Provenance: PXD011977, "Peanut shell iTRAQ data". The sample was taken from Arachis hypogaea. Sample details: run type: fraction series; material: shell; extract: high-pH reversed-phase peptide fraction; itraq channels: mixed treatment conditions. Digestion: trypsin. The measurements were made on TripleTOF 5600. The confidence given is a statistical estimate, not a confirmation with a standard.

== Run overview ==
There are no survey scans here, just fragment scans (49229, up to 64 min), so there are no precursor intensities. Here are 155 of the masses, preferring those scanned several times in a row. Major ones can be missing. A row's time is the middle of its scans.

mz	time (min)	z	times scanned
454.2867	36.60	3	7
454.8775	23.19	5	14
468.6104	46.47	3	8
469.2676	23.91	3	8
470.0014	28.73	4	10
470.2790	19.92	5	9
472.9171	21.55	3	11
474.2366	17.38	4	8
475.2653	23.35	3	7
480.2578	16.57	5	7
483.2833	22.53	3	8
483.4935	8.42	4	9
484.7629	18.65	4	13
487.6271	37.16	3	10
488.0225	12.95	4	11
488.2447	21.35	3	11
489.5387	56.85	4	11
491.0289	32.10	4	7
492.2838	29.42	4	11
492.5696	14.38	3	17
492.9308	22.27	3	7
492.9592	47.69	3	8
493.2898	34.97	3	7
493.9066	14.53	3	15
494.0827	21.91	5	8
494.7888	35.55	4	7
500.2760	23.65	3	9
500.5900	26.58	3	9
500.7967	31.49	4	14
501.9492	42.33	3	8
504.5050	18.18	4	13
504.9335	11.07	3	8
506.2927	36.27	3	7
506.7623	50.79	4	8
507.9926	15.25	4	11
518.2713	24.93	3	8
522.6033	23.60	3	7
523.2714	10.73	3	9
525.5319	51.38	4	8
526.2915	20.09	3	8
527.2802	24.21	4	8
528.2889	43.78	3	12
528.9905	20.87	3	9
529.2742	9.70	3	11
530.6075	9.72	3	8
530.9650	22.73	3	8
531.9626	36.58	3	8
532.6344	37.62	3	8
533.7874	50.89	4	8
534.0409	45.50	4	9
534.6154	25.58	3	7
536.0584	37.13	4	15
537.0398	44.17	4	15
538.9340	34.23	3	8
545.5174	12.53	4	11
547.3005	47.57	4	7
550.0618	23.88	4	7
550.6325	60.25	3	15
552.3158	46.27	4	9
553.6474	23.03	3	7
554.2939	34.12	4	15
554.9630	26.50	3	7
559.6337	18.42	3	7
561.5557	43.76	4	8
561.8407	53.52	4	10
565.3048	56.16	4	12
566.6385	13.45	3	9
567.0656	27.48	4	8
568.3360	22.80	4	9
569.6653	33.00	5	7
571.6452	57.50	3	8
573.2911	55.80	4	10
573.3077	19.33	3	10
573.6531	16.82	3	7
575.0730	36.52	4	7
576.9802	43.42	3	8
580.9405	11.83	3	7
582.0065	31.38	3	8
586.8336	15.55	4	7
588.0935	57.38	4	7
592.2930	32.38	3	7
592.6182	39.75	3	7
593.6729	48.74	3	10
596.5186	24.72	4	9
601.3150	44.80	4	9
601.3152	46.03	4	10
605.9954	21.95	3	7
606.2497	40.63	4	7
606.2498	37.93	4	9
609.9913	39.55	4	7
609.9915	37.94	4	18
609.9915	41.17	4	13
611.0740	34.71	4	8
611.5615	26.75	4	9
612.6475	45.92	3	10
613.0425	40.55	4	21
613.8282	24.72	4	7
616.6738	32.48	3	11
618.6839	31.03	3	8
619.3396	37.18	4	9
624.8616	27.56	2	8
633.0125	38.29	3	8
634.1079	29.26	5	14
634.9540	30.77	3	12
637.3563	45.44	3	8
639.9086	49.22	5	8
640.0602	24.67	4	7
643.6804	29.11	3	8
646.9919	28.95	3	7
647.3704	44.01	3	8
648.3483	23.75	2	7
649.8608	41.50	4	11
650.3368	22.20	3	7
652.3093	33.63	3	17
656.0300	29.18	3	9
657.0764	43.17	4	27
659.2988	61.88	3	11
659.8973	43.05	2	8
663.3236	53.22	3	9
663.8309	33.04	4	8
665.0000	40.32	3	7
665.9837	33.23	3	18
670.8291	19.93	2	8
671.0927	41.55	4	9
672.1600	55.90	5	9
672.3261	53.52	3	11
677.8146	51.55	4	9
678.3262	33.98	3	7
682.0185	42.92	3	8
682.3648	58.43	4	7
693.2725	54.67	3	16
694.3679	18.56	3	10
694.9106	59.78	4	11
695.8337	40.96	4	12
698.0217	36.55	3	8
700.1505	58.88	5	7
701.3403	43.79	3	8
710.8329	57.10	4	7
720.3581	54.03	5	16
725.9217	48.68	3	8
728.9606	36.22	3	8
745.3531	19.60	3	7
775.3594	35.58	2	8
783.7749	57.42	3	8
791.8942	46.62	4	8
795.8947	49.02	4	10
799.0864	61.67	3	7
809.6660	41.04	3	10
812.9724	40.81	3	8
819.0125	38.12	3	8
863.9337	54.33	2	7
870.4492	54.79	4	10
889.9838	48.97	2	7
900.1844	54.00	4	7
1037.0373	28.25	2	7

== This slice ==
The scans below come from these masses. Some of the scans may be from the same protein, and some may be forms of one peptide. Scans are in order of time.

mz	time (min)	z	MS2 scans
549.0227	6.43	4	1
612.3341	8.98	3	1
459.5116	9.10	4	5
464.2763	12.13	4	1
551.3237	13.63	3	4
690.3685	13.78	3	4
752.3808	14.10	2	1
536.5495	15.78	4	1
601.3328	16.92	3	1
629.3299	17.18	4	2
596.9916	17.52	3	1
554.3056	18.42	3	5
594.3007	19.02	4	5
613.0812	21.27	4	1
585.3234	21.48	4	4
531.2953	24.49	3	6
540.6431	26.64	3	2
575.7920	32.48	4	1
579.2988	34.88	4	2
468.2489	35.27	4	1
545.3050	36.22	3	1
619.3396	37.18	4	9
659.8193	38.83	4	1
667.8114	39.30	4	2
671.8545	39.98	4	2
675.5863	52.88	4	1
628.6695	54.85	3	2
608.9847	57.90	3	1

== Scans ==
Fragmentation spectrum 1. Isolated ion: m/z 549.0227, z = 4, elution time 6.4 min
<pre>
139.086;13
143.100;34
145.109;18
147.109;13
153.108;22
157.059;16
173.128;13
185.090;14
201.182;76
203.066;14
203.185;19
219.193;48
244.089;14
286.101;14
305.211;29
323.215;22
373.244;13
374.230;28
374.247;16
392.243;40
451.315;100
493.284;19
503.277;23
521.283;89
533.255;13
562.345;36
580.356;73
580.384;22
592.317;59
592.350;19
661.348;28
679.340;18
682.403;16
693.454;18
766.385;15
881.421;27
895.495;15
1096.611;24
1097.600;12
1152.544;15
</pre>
Shortlist:
1. [+304.2054]-SEASSDTTSQDSLEK[+304.2054] (near certain)
Annotation: 203.066 internal SD; 244.089 internal QD; 305.211 cleaved tag; 392.243 b1; 451.315 y1; 493.284 a2; 503.277 b2-H2O; 521.283 b2; 562.345 y2-H2O; 580.356 y2; 592.317 b3; 661.348 b4-H2O; 679.340 b4; 693.454 y3; 766.385 b5; 881.421 b6; 895.495 y5; 1152.544 b9-H2O

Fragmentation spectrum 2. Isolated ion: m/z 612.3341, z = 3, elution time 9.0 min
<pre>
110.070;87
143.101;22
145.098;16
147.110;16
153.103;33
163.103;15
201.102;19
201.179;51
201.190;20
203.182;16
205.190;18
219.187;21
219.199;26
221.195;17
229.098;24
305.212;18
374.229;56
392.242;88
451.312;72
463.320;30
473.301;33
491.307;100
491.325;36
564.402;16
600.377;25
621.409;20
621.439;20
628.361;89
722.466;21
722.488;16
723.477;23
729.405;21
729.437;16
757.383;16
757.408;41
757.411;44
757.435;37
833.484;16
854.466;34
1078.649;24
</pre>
Shortlist:
1. [+304.2054]-SVHEPMQTGLK[+304.2054] (near certain)
Annotation: 110.070 imm H; 201.102 internal PM-CO; 229.098 internal PM; 305.212 cleaved tag; 392.242 b1; 451.312 y1; 463.320 a2; 473.301 b2-H2O; 491.307 b2; 564.402 y2; 600.377 a3; 621.409 y3; 628.361 b3; 722.466 y4; 729.405 a4; 757.411 b4; 833.484 y5-NH3; 854.466 b5; 1078.649 y7

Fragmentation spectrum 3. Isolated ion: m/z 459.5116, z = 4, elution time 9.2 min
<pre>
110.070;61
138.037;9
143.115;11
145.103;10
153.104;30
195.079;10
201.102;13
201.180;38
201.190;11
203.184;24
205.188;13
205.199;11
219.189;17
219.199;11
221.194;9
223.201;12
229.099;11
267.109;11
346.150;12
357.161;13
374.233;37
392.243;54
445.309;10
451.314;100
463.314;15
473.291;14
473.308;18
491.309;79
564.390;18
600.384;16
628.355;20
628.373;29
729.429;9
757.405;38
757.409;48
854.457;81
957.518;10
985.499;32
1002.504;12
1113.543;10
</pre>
Same neutral mass as scan 2, at another charge and at about the same time. Shared peaks include that scan's b1, b2, b3, b4, b5, y1 and y2.
Shortlist:
1. [+304.2054]-SVHEPMQTGLK[+304.2054] (near certain)
Annotation: 110.070 imm H; 201.102 internal PM-CO; 229.099 internal PM; 267.109 internal HE; 357.161 internal PMQ; 392.243 b1; 451.314 y1; 463.314 a2; 473.308 b2-H2O; 491.309 b2; 564.390 y2; 628.373 b3; 757.409 b4; 854.457 b5; 985.499 b6; 1113.543 b7

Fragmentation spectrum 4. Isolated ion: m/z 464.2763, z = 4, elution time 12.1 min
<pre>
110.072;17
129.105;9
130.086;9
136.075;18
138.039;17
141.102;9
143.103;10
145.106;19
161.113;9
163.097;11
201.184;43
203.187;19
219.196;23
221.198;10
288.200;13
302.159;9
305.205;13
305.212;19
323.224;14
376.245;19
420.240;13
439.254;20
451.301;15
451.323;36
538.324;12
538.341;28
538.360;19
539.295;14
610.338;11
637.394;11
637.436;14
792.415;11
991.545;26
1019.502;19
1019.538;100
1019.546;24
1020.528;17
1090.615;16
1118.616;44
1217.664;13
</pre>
Shortlist:
1. [+304.2054]-DRESLNVVVSK[+304.2054] (near certain)
Annotation: 305.212 cleaved tag; 420.240 b1; 451.323 y1; 538.341 y2; 637.436 y3; 792.415 b4; 991.545 a6; 1019.546 b6; 1090.615 a7; 1118.616 b7; 1217.664 b8

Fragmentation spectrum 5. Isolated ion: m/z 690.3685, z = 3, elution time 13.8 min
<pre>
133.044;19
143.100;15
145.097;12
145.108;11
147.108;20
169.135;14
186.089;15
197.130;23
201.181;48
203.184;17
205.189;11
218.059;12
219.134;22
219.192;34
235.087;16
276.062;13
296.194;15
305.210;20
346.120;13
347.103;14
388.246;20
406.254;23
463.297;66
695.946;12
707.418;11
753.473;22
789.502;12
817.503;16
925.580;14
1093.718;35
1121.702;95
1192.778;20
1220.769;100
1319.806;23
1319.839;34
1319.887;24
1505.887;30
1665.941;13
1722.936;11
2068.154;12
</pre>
Shortlist:
1. [+304.2054]-TSK[+304.2054]PVVVADC[+57.0215]GQLS (near certain)
Annotation: 133.044 imm C(cam); 169.135 internal PV-CO; 186.089 internal GQ; 197.130 internal PV; 218.059 internal C[+57.0215]G; 219.134 y2; 276.062 internal DC[+57.0215]; 296.194 internal PVV; 305.210 cleaved tag; 346.120 internal C[+57.0215]GQ; 347.103 internal ADC[+57.0215]; 406.254 b1; 463.297 b3++; 695.946 b8++; 753.473 b9++; 925.580 b3; 1093.718 a5; 1121.702 b5; 1192.778 a6; 1220.769 b6; 1319.839 b7; 1505.887 b9; 1665.941 b10; 1722.936 b11

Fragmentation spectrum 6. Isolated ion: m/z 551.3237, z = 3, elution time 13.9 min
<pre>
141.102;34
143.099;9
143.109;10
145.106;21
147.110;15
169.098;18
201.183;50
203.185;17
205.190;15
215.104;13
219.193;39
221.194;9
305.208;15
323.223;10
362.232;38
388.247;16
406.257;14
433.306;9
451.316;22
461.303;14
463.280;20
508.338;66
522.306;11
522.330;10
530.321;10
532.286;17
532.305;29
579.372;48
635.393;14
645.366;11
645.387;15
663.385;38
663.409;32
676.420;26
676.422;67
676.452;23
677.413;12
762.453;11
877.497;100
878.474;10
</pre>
Shortlist:
1. [+304.2054]-TGSIVDVPAGK[+304.2054] (near certain)
Annotation: 141.102 internal PA-CO; 169.098 internal PA; 215.104 internal VD; 305.208 cleaved tag; 388.247 y5++; 406.257 b1; 433.306 y1-H2O; 451.316 y1; 463.280 b2; 508.338 y2; 522.330 a3; 532.305 b3-H2O; 579.372 y3; 635.393 a4; 645.387 b4-H2O; 663.409 b4; 676.422 y4; 762.453 b5; 877.497 b6

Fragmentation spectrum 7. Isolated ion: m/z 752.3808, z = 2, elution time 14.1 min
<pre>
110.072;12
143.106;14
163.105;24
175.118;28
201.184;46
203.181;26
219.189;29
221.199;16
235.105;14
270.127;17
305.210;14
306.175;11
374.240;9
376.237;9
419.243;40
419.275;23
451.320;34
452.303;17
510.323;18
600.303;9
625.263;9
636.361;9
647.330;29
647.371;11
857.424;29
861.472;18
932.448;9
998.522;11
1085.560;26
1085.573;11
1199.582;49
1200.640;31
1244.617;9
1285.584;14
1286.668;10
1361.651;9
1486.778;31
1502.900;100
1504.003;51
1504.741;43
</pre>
Shortlist:
1. [+304.2054]-NSHVDIDLMR (near certain)
Annotation: 110.072 imm H; 175.118 y1; 305.210 cleaved tag; 419.243 b1; 647.371 y5; 857.424 b5; 861.472 y7; 998.522 y8; 1085.560 b7

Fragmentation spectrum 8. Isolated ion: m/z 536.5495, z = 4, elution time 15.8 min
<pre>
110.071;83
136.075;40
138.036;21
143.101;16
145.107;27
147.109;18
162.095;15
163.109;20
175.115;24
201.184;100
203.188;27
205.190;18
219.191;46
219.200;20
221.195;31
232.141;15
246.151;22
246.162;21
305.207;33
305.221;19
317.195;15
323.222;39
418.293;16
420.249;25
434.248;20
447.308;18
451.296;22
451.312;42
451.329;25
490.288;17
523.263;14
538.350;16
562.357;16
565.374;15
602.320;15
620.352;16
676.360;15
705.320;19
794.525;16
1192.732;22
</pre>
Shortlist:
1. [+304.2054]-K[+304.2054]GVAINFVTQDDAR picked at isotope +1 (toss-up)
2. [+304.2054]-K[+304.2054]GVAIN[+0.9840]FVTQDDAR (long shot)
Annotation under the best match: 175.115 y1; 246.151 y2; 305.207 cleaved tag; 447.308 b3++; 705.320 y6; 794.525 b2

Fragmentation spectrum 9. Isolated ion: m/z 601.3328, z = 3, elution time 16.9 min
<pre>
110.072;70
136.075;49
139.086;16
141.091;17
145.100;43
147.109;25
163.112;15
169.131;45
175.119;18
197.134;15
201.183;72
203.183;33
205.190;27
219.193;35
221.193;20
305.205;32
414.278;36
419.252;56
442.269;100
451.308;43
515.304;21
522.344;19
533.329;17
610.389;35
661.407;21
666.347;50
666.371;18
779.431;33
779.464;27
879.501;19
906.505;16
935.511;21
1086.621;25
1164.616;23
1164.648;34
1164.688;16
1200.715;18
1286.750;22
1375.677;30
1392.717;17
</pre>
Shortlist:
1. [+304.2054]-HPVAGTGVIGYIGTR (very likely)
Annotation: 110.072 imm H; 136.075 imm Y; 175.119 y1; 305.205 cleaved tag; 414.278 a1; 442.269 b1; 610.389 a3; 666.347 y6; 779.431 y7; 906.505 b7-H2O; 935.511 y9; 1164.648 y12

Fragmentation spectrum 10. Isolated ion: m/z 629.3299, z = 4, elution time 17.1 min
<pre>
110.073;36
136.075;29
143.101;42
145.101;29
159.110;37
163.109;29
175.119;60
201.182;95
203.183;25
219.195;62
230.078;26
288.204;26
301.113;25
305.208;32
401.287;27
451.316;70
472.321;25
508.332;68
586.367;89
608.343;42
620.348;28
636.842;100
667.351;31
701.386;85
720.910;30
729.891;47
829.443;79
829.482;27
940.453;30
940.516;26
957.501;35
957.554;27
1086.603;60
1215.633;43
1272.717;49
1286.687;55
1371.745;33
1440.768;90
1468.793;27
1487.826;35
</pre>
Shortlist:
1. [+304.2054]-SGRPGVVEEGVSVQQN[+0.9840]NALLR (very likely)
2. [+304.2054]-SGRPGVVEEGVSVQQNN[+0.9840]ALLR (long shot)
Annotation under the best match: 175.119 y1; 230.078 internal N[+0.9840]N; 288.204 y2; 301.113 internal N[+0.9840]NA; 305.208 cleaved tag; 401.287 y3; 472.321 y4; 586.367 y5; 608.343 b9++; 636.842 b10++; 701.386 y6; 720.910 b12-H2O++; 729.891 b12++; 829.443 y7; 940.453 y8-NH3; 940.516 b7-NH3; 957.501 y8; 957.554 b7; 1086.603 b8; 1215.633 b9; 1272.717 b10; 1371.745 b11; 1440.768 b12-H2O

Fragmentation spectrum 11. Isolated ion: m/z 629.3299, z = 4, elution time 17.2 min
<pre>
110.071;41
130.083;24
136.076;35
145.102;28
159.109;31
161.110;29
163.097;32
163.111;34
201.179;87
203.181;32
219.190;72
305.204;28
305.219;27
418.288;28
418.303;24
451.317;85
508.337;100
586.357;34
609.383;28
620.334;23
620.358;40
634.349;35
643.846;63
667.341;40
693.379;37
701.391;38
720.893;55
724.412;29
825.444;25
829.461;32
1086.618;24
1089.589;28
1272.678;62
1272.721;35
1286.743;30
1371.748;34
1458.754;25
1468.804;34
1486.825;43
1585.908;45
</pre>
The same precursor as scan 10 and at about the same time. Shared peaks include scan 10's b8, b11, y5 and y6.
Shortlist:
1. [+304.2054]-SGRPGVVEEGVSVQQN[+0.9840]NALLR (likely)
2. [+304.2054]-SGRPGVVEEGVSVQQNN[+0.9840]ALLR (long shot)
Annotation under the best match: 586.357 y5; 701.391 y6; 720.893 b12-H2O++; 1086.618 b8; 1272.678 b10; 1371.748 b11

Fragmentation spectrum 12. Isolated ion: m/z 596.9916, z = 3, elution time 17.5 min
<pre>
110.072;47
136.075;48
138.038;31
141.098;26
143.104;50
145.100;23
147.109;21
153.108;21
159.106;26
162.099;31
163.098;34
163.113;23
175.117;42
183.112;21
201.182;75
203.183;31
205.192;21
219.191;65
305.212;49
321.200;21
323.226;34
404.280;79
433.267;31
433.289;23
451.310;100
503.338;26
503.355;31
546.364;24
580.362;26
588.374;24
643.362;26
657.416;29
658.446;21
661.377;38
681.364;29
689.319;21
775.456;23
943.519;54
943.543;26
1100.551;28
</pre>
Shortlist:
1. [+304.2054]-QIDGQPAGTSLLER (very likely)
Annotation: 175.117 y1; 305.212 cleaved tag; 433.267 b1; 546.364 b2; 643.362 b3-H2O; 661.377 b3; 775.456 y7; 943.519 b6

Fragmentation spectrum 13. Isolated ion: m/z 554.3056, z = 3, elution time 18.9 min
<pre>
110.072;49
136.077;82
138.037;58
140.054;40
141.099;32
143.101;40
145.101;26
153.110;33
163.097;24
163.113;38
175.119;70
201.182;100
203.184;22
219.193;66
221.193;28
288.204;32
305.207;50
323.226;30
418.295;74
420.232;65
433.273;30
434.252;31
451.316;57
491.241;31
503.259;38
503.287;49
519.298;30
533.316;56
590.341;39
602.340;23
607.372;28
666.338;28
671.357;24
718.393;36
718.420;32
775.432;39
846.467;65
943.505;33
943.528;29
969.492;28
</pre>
Against scan 12, this peptide measures about 128.06 Da lighter. Shared peaks include scan 12's y1. Moved by the same mass: that scan's b2 to 418.295 (b1 here), b3 to 533.316 (b2 here).
Shortlist:
1. [+304.2054]-IDGQPAGTSLLER (near certain)
Annotation: 175.119 y1; 305.207 cleaved tag; 418.295 b1; 533.316 b2; 590.341 b3; 718.393 b4; 718.420 y6; 775.432 y7; 846.467 y8; 943.505 b7; 943.528 y9

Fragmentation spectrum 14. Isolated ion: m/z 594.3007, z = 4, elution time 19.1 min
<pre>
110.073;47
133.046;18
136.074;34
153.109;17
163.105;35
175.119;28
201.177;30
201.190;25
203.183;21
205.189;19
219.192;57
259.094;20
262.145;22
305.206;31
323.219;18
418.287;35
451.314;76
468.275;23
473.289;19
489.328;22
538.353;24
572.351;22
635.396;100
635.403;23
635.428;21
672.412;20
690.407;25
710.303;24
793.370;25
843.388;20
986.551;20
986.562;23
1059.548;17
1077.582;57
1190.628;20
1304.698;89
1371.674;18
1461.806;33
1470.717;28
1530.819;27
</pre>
Shortlist:
1. [+304.2054]-LANSVDVGSLRDPQQDAER (very likely)
Annotation: 175.119 y1; 305.206 cleaved tag; 418.287 b1; 489.328 b2; 672.412 b4-H2O; 690.407 b4; 793.370 y14++; 843.388 y7; 986.551 b7-NH3; 1371.674 y12; 1470.717 y13

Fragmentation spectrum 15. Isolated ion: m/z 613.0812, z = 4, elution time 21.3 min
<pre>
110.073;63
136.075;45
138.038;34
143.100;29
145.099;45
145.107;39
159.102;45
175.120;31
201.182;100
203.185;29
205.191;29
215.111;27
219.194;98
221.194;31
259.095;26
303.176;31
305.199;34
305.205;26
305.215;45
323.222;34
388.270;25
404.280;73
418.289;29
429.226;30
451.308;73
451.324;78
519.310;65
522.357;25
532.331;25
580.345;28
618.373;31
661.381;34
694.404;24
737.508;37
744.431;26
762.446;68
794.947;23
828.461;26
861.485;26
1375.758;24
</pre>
Shortlist:
1. [+304.2054]-VDVSGVNVDK[+304.2054]FDDK[+304.2054] (near certain)
Annotation: 305.215 cleaved tag; 404.280 b1; 451.324 y1; 519.310 b2; 618.373 b3; 744.431 b5-H2O; 762.446 b5; 794.947 y8++; 828.461 y4; 861.485 b6; 1375.758 y6

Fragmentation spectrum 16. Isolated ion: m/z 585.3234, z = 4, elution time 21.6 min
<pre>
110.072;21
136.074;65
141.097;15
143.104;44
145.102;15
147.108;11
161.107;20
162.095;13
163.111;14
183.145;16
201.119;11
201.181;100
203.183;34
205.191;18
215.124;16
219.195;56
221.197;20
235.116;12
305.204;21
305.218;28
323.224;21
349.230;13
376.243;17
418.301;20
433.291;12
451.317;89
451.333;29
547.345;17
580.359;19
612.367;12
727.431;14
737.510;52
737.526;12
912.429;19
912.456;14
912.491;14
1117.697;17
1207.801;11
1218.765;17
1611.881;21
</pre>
Shortlist:
1. [+304.2054]-K[+304.2054]PLTSTMEDFEK[+304.2054] (very likely)
Annotation: 451.317 y1; 580.359 y2; 727.431 y3; 737.510 b1; 1218.765 b6-H2O; 1611.881 b9

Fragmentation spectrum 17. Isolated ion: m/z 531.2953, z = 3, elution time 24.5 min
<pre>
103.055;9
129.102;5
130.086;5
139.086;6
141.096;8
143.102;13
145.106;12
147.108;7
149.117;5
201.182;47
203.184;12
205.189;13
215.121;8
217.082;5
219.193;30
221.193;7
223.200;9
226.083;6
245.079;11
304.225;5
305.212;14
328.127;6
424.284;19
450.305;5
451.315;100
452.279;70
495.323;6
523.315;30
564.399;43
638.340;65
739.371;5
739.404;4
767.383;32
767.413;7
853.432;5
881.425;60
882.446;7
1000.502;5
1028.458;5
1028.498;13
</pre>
Shortlist:
1. [+304.2054]-FADENFIK[+304.2054] (near certain)
Annotation: 217.082 internal DE-CO; 245.079 internal DE; 305.212 cleaved tag; 424.284 a1; 451.315 y1; 452.279 b1; 495.323 a2; 523.315 b2; 564.399 y2; 638.340 b3; 767.383 b4; 853.432 a5; 881.425 b5; 1000.502 a6; 1028.498 b6

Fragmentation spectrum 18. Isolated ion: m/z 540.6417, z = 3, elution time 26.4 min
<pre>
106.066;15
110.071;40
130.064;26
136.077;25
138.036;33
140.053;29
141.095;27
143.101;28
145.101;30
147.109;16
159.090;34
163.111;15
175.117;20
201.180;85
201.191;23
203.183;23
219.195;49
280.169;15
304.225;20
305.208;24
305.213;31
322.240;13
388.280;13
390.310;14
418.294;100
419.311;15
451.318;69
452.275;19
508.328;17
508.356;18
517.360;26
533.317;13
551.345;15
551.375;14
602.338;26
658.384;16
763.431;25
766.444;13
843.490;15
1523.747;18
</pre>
Shortlist:
1. [+304.2054]-FFTNAGGLGK[+304.2054] (very likely)
Annotation: 305.213 cleaved tag; 451.318 y1; 452.275 b1; 508.328 y2

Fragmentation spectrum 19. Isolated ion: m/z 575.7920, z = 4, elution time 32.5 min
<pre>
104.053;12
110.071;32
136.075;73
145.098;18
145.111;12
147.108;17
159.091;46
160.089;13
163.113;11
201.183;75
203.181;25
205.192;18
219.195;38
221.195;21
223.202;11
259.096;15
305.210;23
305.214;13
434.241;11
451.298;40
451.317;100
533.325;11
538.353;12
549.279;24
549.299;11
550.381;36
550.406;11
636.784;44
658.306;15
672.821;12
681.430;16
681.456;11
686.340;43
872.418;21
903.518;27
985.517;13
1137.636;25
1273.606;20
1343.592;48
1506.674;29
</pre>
Shortlist:
1. [+304.2054]-EN[+0.9840]HWLDDGAYLMVK[+304.2054] (near certain)
Annotation: 104.053 imm M; 110.071 imm H; 136.075 imm Y; 159.091 imm W; 305.210 cleaved tag; 434.241 b1; 451.317 y1; 549.279 b2; 550.381 y2; 636.784 b8++; 681.430 y3; 686.340 b3; 872.418 b4; 985.517 b5; 1343.592 b9; 1506.674 b10

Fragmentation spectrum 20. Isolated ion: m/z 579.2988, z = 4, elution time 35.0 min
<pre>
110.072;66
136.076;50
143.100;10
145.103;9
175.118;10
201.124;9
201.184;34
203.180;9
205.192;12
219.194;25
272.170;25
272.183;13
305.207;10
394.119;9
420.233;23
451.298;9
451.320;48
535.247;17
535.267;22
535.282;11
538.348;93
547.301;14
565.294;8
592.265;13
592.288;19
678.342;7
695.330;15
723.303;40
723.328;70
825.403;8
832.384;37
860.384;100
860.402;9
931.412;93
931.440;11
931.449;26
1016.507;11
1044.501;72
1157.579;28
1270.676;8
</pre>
Shortlist:
1. [+304.2054]-DN[+0.9840]GMHALIIYDDLSK[+304.2054] (near certain)
Annotation: 110.072 imm H; 136.076 imm Y; 201.124 internal LS; 305.207 cleaved tag; 394.119 internal YDD; 420.233 b1; 451.320 y1; 535.267 b2; 538.348 y2; 592.288 b3; 695.330 a4; 723.328 b4; 832.384 b12++; 860.384 b5; 931.412 b6; 1016.507 a7; 1044.501 b7; 1157.579 b8; 1270.676 b9

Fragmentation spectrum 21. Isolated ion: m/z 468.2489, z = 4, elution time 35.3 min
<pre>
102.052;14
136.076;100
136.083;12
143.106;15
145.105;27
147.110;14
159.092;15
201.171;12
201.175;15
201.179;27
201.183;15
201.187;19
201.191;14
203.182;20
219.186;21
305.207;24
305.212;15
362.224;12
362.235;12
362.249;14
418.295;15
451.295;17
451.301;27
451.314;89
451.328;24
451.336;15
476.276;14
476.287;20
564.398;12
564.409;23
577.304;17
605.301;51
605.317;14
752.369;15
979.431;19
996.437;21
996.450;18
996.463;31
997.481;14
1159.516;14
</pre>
Shortlist:
1. [+304.2054]-GNEFEDYFLK[+304.2054] (near certain)
Annotation: 102.052 imm E; 136.076 imm Y; 305.212 cleaved tag; 362.235 b1; 451.314 y1; 476.276 b2; 564.398 y2; 605.317 b3; 752.369 b4; 979.431 b6-NH3; 996.463 b6; 997.481 b6 13C; 1159.516 b7

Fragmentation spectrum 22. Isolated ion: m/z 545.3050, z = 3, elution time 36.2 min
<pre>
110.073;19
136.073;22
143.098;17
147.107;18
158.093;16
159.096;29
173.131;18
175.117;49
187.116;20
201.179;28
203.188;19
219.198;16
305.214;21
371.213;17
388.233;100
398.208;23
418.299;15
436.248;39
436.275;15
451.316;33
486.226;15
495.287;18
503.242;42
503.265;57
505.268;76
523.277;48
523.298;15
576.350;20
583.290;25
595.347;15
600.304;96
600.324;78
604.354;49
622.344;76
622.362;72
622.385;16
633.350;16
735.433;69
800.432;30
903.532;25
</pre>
Shortlist:
1. [+304.2054]-MSVLVSLPN[+0.9840]GGVR (near certain)
Annotation: 158.093 y1-NH3; 175.117 y1; 305.214 cleaved tag; 371.213 y4-NH3; 388.233 y4; 436.248 b1; 486.226 y5-NH3; 495.287 a2; 503.265 y5; 505.268 b2-H2O; 523.277 b2; 583.290 y6-NH3; 600.304 y6; 604.354 b3-H2O; 622.362 b3; 735.433 b4; 800.432 y8; 903.532 b6-H2O

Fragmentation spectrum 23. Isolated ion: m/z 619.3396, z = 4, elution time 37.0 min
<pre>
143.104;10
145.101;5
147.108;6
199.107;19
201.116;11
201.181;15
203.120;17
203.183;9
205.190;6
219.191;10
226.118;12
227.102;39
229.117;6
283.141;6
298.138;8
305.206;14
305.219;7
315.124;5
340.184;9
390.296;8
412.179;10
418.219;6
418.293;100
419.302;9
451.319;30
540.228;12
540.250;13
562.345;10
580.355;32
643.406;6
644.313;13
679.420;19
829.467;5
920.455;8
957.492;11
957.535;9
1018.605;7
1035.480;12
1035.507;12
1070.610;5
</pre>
Shortlist:
1. [+304.2054]-LPQGEQLLDSAPEIVEK[+304.2054] (near certain)
Annotation: 199.107 internal PE-CO; 226.118 internal PQ; 227.102 internal PE; 229.117 internal LD; 283.141 internal PQG; 298.138 internal APE; 305.206 cleaved tag; 315.124 internal QGE; 340.184 internal PEI; 390.296 a1; 412.179 internal PQGE; 418.293 b1; 419.302 b1 13C; 451.319 y1; 562.345 y2-H2O; 580.355 y2; 643.406 b3; 679.420 y3; 829.467 b5; 957.535 b6; 1018.605 y6; 1070.610 b7

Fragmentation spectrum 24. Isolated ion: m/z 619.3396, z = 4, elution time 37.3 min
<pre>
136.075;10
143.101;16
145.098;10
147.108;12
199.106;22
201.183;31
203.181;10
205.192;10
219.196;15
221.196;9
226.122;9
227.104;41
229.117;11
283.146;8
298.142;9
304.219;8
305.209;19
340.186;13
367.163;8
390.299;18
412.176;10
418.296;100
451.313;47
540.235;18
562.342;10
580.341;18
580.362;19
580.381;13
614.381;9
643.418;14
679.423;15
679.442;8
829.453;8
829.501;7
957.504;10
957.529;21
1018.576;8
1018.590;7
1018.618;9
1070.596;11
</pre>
The same precursor as scan 23 and at about the same time. Recurring here: that scan's b3, b5, b6, b7, y1, y2, y3 and y6.
Shortlist:
1. [+304.2054]-LPQGEQLLDSAPEIVEK[+304.2054] (near certain)
Annotation: 199.106 internal PE-CO; 226.122 internal PQ; 227.104 internal PE; 229.117 internal LD; 298.142 internal APE; 305.209 cleaved tag; 340.186 internal PEI; 390.299 a1; 412.176 internal PQGE; 418.296 b1; 451.313 y1; 540.235 internal PQGEQ; 562.342 y2-H2O; 580.341 y8-NH3++; 580.362 y2; 643.418 b3; 679.423 y3; 829.453 b5; 957.529 b6; 1018.618 y6; 1070.596 b7

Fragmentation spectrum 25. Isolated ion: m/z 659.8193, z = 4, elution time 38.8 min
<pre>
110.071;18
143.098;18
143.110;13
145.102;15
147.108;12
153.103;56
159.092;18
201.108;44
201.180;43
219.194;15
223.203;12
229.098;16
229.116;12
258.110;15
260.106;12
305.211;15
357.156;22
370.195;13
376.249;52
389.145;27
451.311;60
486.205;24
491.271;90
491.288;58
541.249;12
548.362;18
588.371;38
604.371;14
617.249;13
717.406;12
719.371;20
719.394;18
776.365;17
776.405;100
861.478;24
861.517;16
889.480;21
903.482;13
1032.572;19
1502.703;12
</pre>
Shortlist:
1. [+304.2054]-ADIDGLPMQEMVEWEHK[+304.2054] (near certain)
Annotation: 110.071 imm H; 159.092 imm W; 201.108 internal PM-CO; 229.098 internal PM; 229.116 internal DI; 258.110 internal QE; 260.106 internal MQ; 305.211 cleaved tag; 357.156 internal PMQ; 376.249 b1; 389.145 internal MQE; 451.311 y1; 491.271 b2; 588.371 y2; 604.371 b3; 717.406 y3; 719.394 b4; 776.405 b5; 861.478 a6; 889.480 b6; 903.482 y4; 1032.572 y5; 1502.703 y9-NH3

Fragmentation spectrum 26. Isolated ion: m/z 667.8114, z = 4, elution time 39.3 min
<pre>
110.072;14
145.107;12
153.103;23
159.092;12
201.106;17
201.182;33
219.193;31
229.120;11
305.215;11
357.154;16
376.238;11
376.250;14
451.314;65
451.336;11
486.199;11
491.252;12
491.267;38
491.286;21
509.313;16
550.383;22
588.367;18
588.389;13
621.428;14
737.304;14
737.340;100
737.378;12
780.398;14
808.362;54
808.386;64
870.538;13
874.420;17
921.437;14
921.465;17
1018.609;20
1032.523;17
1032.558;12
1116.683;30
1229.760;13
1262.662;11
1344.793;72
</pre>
Shortlist:
1. [+304.2054]-ADMDALPMQEMVEWEHK[+304.2054] (near certain)
Annotation: 110.072 imm H; 159.092 imm W; 229.120 internal VE; 305.215 cleaved tag; 357.154 internal PMQ; 376.250 b1; 451.314 y1; 486.199 internal PMQE; 491.267 b2; 588.367 y2; 737.340 b4; 808.386 b5; 874.420 y11++; 921.465 b6; 1032.558 y5; 1262.662 y7
Probable co-eluting peptide: [+304.2054]-RQPALFVIDITSGDVQAVK[+304.2054] [z=4] - 550.383 y2; 621.428 y3; 870.538 b5; 1116.683 b7; 1229.760 b8; 1344.793 b9

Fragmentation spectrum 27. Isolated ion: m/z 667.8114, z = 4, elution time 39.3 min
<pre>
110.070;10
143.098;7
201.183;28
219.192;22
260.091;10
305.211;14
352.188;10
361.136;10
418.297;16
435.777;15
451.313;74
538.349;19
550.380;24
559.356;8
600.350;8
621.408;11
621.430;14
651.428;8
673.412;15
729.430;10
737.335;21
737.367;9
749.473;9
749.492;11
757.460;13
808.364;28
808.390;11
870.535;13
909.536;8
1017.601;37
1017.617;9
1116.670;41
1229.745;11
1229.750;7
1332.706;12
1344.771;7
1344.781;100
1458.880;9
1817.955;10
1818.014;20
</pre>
The same precursor as scan 26 and at about the same time. Recurring here: that scan's b4, b5 and y1.
Shortlist:
1. [+304.2054]-ADMDALPMQEMVEWEHK[+304.2054] (toss-up)
Annotation: 110.070 imm H; 305.211 cleaved tag; 451.313 y1; 737.335 b4; 808.390 b5
Probable co-eluting peptide: [+304.2054]-RQPALFVIDITSGDVQAVK[+304.2054] [z=4] - 550.380 y2; 621.430 y3; 749.473 y4; 757.460 b4; 870.535 b5; 1017.617 b6; 1116.670 b7; 1229.750 b8; 1344.781 b9; 1818.014 b14

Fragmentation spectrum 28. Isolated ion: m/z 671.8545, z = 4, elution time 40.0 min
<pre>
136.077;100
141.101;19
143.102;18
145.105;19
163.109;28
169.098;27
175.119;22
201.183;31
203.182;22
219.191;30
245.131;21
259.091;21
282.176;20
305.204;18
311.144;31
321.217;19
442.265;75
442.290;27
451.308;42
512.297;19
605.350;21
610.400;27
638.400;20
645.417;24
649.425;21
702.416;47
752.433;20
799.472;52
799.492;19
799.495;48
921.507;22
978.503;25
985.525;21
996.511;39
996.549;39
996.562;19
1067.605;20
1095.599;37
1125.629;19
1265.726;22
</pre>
Shortlist:
1. [+304.2054]-HPVAETGVIGYIGTGEPPFVALR (very likely)
Annotation: 136.077 imm Y; 175.119 y1; 245.131 internal PF; 442.265 b1; 610.400 a3; 638.400 b3; 702.416 y6; 799.492 y7; 921.507 b6-H2O; 978.503 b7-H2O; 985.525 y9; 996.549 b7; 1067.605 a8; 1095.599 b8; 1125.629 y11-H2O; 1265.726 b10

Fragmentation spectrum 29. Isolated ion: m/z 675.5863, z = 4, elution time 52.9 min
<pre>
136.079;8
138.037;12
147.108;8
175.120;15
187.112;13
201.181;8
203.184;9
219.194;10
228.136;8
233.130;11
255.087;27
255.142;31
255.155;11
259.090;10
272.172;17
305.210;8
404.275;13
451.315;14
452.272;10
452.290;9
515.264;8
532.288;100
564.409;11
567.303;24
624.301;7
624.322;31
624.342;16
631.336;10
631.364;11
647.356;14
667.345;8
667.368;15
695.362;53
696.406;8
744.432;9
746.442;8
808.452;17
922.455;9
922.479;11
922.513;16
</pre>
Shortlist:
1. [+304.2054]-FDGALNVDVTEFQTNLVPYPR (toss-up)
2. [+304.2054]-FDGAINVDVTEFQTNLVPYPR (long shot)
Annotation under the best match: 175.120 y1; 228.136 internal LN; 255.142 y2-NH3; 272.172 y2; 305.210 cleaved tag; 452.272 b1; 515.264 y4-NH3; 532.288 y4; 567.303 b2; 624.322 b3; 631.364 y5; 667.368 a4; 695.362 b4; 744.432 y6; 808.452 b5; 922.479 b6

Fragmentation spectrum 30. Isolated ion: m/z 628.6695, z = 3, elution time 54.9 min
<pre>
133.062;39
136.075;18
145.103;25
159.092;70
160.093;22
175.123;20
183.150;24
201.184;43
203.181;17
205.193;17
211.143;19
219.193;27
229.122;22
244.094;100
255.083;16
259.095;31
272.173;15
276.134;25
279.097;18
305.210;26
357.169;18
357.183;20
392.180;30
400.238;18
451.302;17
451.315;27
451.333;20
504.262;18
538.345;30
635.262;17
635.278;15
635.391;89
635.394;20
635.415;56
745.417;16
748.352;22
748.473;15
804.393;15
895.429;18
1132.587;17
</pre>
Shortlist:
1. DQIYDIFQLLPSK[+304.2054] (near certain)
Annotation: 136.075 imm Y; 244.094 b2; 305.210 cleaved tag; 357.183 b3; 392.180 internal IYD; 451.315 y1; 538.345 y2; 635.262 b5; 635.394 y3; 748.352 b6; 748.473 y4; 895.429 b7

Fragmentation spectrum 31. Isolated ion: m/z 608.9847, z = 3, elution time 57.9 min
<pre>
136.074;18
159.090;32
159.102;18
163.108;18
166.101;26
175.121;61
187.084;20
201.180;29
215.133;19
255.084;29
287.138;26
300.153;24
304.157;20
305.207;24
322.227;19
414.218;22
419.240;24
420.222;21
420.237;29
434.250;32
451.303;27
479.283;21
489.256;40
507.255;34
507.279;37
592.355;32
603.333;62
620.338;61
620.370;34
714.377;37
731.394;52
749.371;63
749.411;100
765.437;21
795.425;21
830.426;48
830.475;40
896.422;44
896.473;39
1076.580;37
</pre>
Shortlist:
1. [+304.2054]-DSLEFVVQWLER (near certain)
Annotation: 159.090 imm W; 175.121 y1; 287.138 y2-NH3; 304.157 y2; 414.218 internal VQW; 420.237 b1; 479.283 a2; 489.256 b2-H2O; 507.279 b2; 592.355 a3; 603.333 y4; 620.370 b3; 714.377 y5-NH3; 731.394 y5; 749.411 b4; 830.475 y6; 896.473 b5; 1076.580 y8

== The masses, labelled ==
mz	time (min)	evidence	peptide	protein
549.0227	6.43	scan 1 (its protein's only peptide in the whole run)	[+304.2054]-SEASSDTTSQDSLEK[+304.2054]	Lipoyl-binding domain-containing protein (A0A444X1X5) (rests on one peptide)
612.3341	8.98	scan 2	[+304.2054]-SVHEPMQTGLK[+304.2054]	atp1
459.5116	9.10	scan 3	[+304.2054]-SVHEPMQTGLK[+304.2054]	atp1
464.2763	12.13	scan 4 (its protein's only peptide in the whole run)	[+304.2054]-DRESLNVVVSK[+304.2054]	Pentacotripeptide-repeat region of PRORP domain-containing protein (A0A445AZ87) (rests on one peptide)
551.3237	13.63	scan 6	[+304.2054]-TGSIVDVPAGK[+304.2054]	atp1
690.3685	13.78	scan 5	[+304.2054]-TSK[+304.2054]PVVVADC[+57.0215]GQLS	Peptidyl-prolyl cis-trans isomerase (A0A6B9VF68)
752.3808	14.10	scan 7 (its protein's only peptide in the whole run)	[+304.2054]-NSHVDIDLMR	AT-hook motif nuclear-localized protein (A0A444ZM48) (rests on one peptide)
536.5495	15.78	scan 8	[+304.2054]-K[+304.2054]GVAINFVTQDDAR picked at isotope +1 (only a guess)	RNA helicase (A0A444XDG9), if the peptide is right
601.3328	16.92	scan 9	[+304.2054]-HPVAGTGVIGYIGTR	Peptidase M20 dimerisation domain-containing protein (A0A444XDA0)
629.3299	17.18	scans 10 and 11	[+304.2054]-SGRPGVVEEGVSVQQN[+0.9840]NALLR (site uncertain)	Btz domain-containing protein (A0A445CIL1)
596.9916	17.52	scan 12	[+304.2054]-QIDGQPAGTSLLER	Lysosomal Pro-X carboxypeptidase (A0A445ESM2)
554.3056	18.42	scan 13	[+304.2054]-IDGQPAGTSLLER	Lysosomal Pro-X carboxypeptidase (A0A445ESM2)
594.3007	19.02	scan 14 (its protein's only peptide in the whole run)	[+304.2054]-LANSVDVGSLRDPQQDAER	quinol--cytochrome-c reductase (A0A444YS04) (rests on one peptide)
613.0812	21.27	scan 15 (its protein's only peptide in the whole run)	[+304.2054]-VDVSGVNVDK[+304.2054]FDDK[+304.2054]	Large ribosomal subunit protein uL6 N-terminal domain-containing protein (A0A445DS57) (rests on one peptide)
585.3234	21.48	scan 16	[+304.2054]-K[+304.2054]PLTSTMEDFEK[+304.2054]	Homoserine dehydrogenase (A0A444Z2C7)
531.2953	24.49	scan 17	[+304.2054]-FADENFIK[+304.2054]	Peptidyl-prolyl cis-trans isomerase (A0A6B9VF68)
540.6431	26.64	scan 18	[+304.2054]-FFTNAGGLGK[+304.2054]	phosphoglucomutase (alpha-D-glucose-1,6-bisphosphate-dependent) (A0A445BCX8)
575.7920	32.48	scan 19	[+304.2054]-EN[+0.9840]HWLDDGAYLMVK[+304.2054]	phosphoglucomutase (alpha-D-glucose-1,6-bisphosphate-dependent) (A0A445BCX8)
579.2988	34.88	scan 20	[+304.2054]-DN[+0.9840]GMHALIIYDDLSK[+304.2054]	atp1
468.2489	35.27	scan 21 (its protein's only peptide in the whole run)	[+304.2054]-GNEFEDYFLK[+304.2054]	RNA helicase (A0A444ZM60) (rests on one peptide)
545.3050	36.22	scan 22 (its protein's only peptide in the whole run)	[+304.2054]-MSVLVSLPN[+0.9840]GGVR	a variant or close relative of Calcium-transporting ATPase (A0A444WU16) (rests on one peptide)
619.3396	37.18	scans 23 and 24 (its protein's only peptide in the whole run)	[+304.2054]-LPQGEQLLDSAPEIVEK[+304.2054]	Coatomer subunit beta (A0A444XBN7) (rests on one peptide)
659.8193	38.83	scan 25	[+304.2054]-ADIDGLPMQEMVEWEHK[+304.2054]	a variant or close relative of Peptidase M20 dimerisation domain-containing protein (A0A444XDA0)
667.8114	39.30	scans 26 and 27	[+304.2054]-ADMDALPMQEMVEWEHK[+304.2054]	Peptidase M20 dimerisation domain-containing protein (A0A444XDA0)
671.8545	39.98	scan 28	[+304.2054]-HPVAETGVIGYIGTGEPPFVALR	a variant or close relative of Peptidase M20 dimerisation domain-containing protein (A0A444XDA0)
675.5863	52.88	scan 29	[+304.2054]-FDGALNVDVTEFQTNLVPYPR (I or L uncertain)	Tubulin alpha chain (A0A445BU13)
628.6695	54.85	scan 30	DQIYDIFQLLPSK[+304.2054]	a variant or close relative of RNA helicase (A0A444XDG9)
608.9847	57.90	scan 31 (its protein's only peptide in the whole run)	[+304.2054]-DSLEFVVQWLER	Carboxypeptidase (A0A444ZPW7) (rests on one peptide)

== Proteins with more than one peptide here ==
- Scans 2, 3, 6 and 20: 3 peptides of ATP synthase subunit alpha (atp1, A0A8F2YUP9). These scans cover residues 93-103, 143-153 and 262-276 of its 507 residues.
- Scans 5 and 17: 2 peptides of Peptidyl-prolyl cis-trans isomerase (DS421_19g664410, A0A6B9VF68). These scans cover residues 90-97 and 159-172 of its 172 residues.
- Scans 9, 25, 26 and 28: 4 peptides of Peptidase M20 dimerisation domain-containing protein (Ahy_B09g095086, A0A444XDA0) or of its close relatives. Scan 27 may belong here too.
- Scans 12 and 13: 2 peptides of Lysosomal Pro-X carboxypeptidase (Ahy_A01g003312, A0A445ESM2). These scans cover residues 355-368 of its 543 residues.
- Scans 18 and 19: 2 peptides of phosphoglucomutase (alpha-D-glucose-1,6-bisphosphate-dependent) (Ahy_A09g041484, A0A445BCX8). These scans cover residues 229-238 and 470-483 of its 654 residues.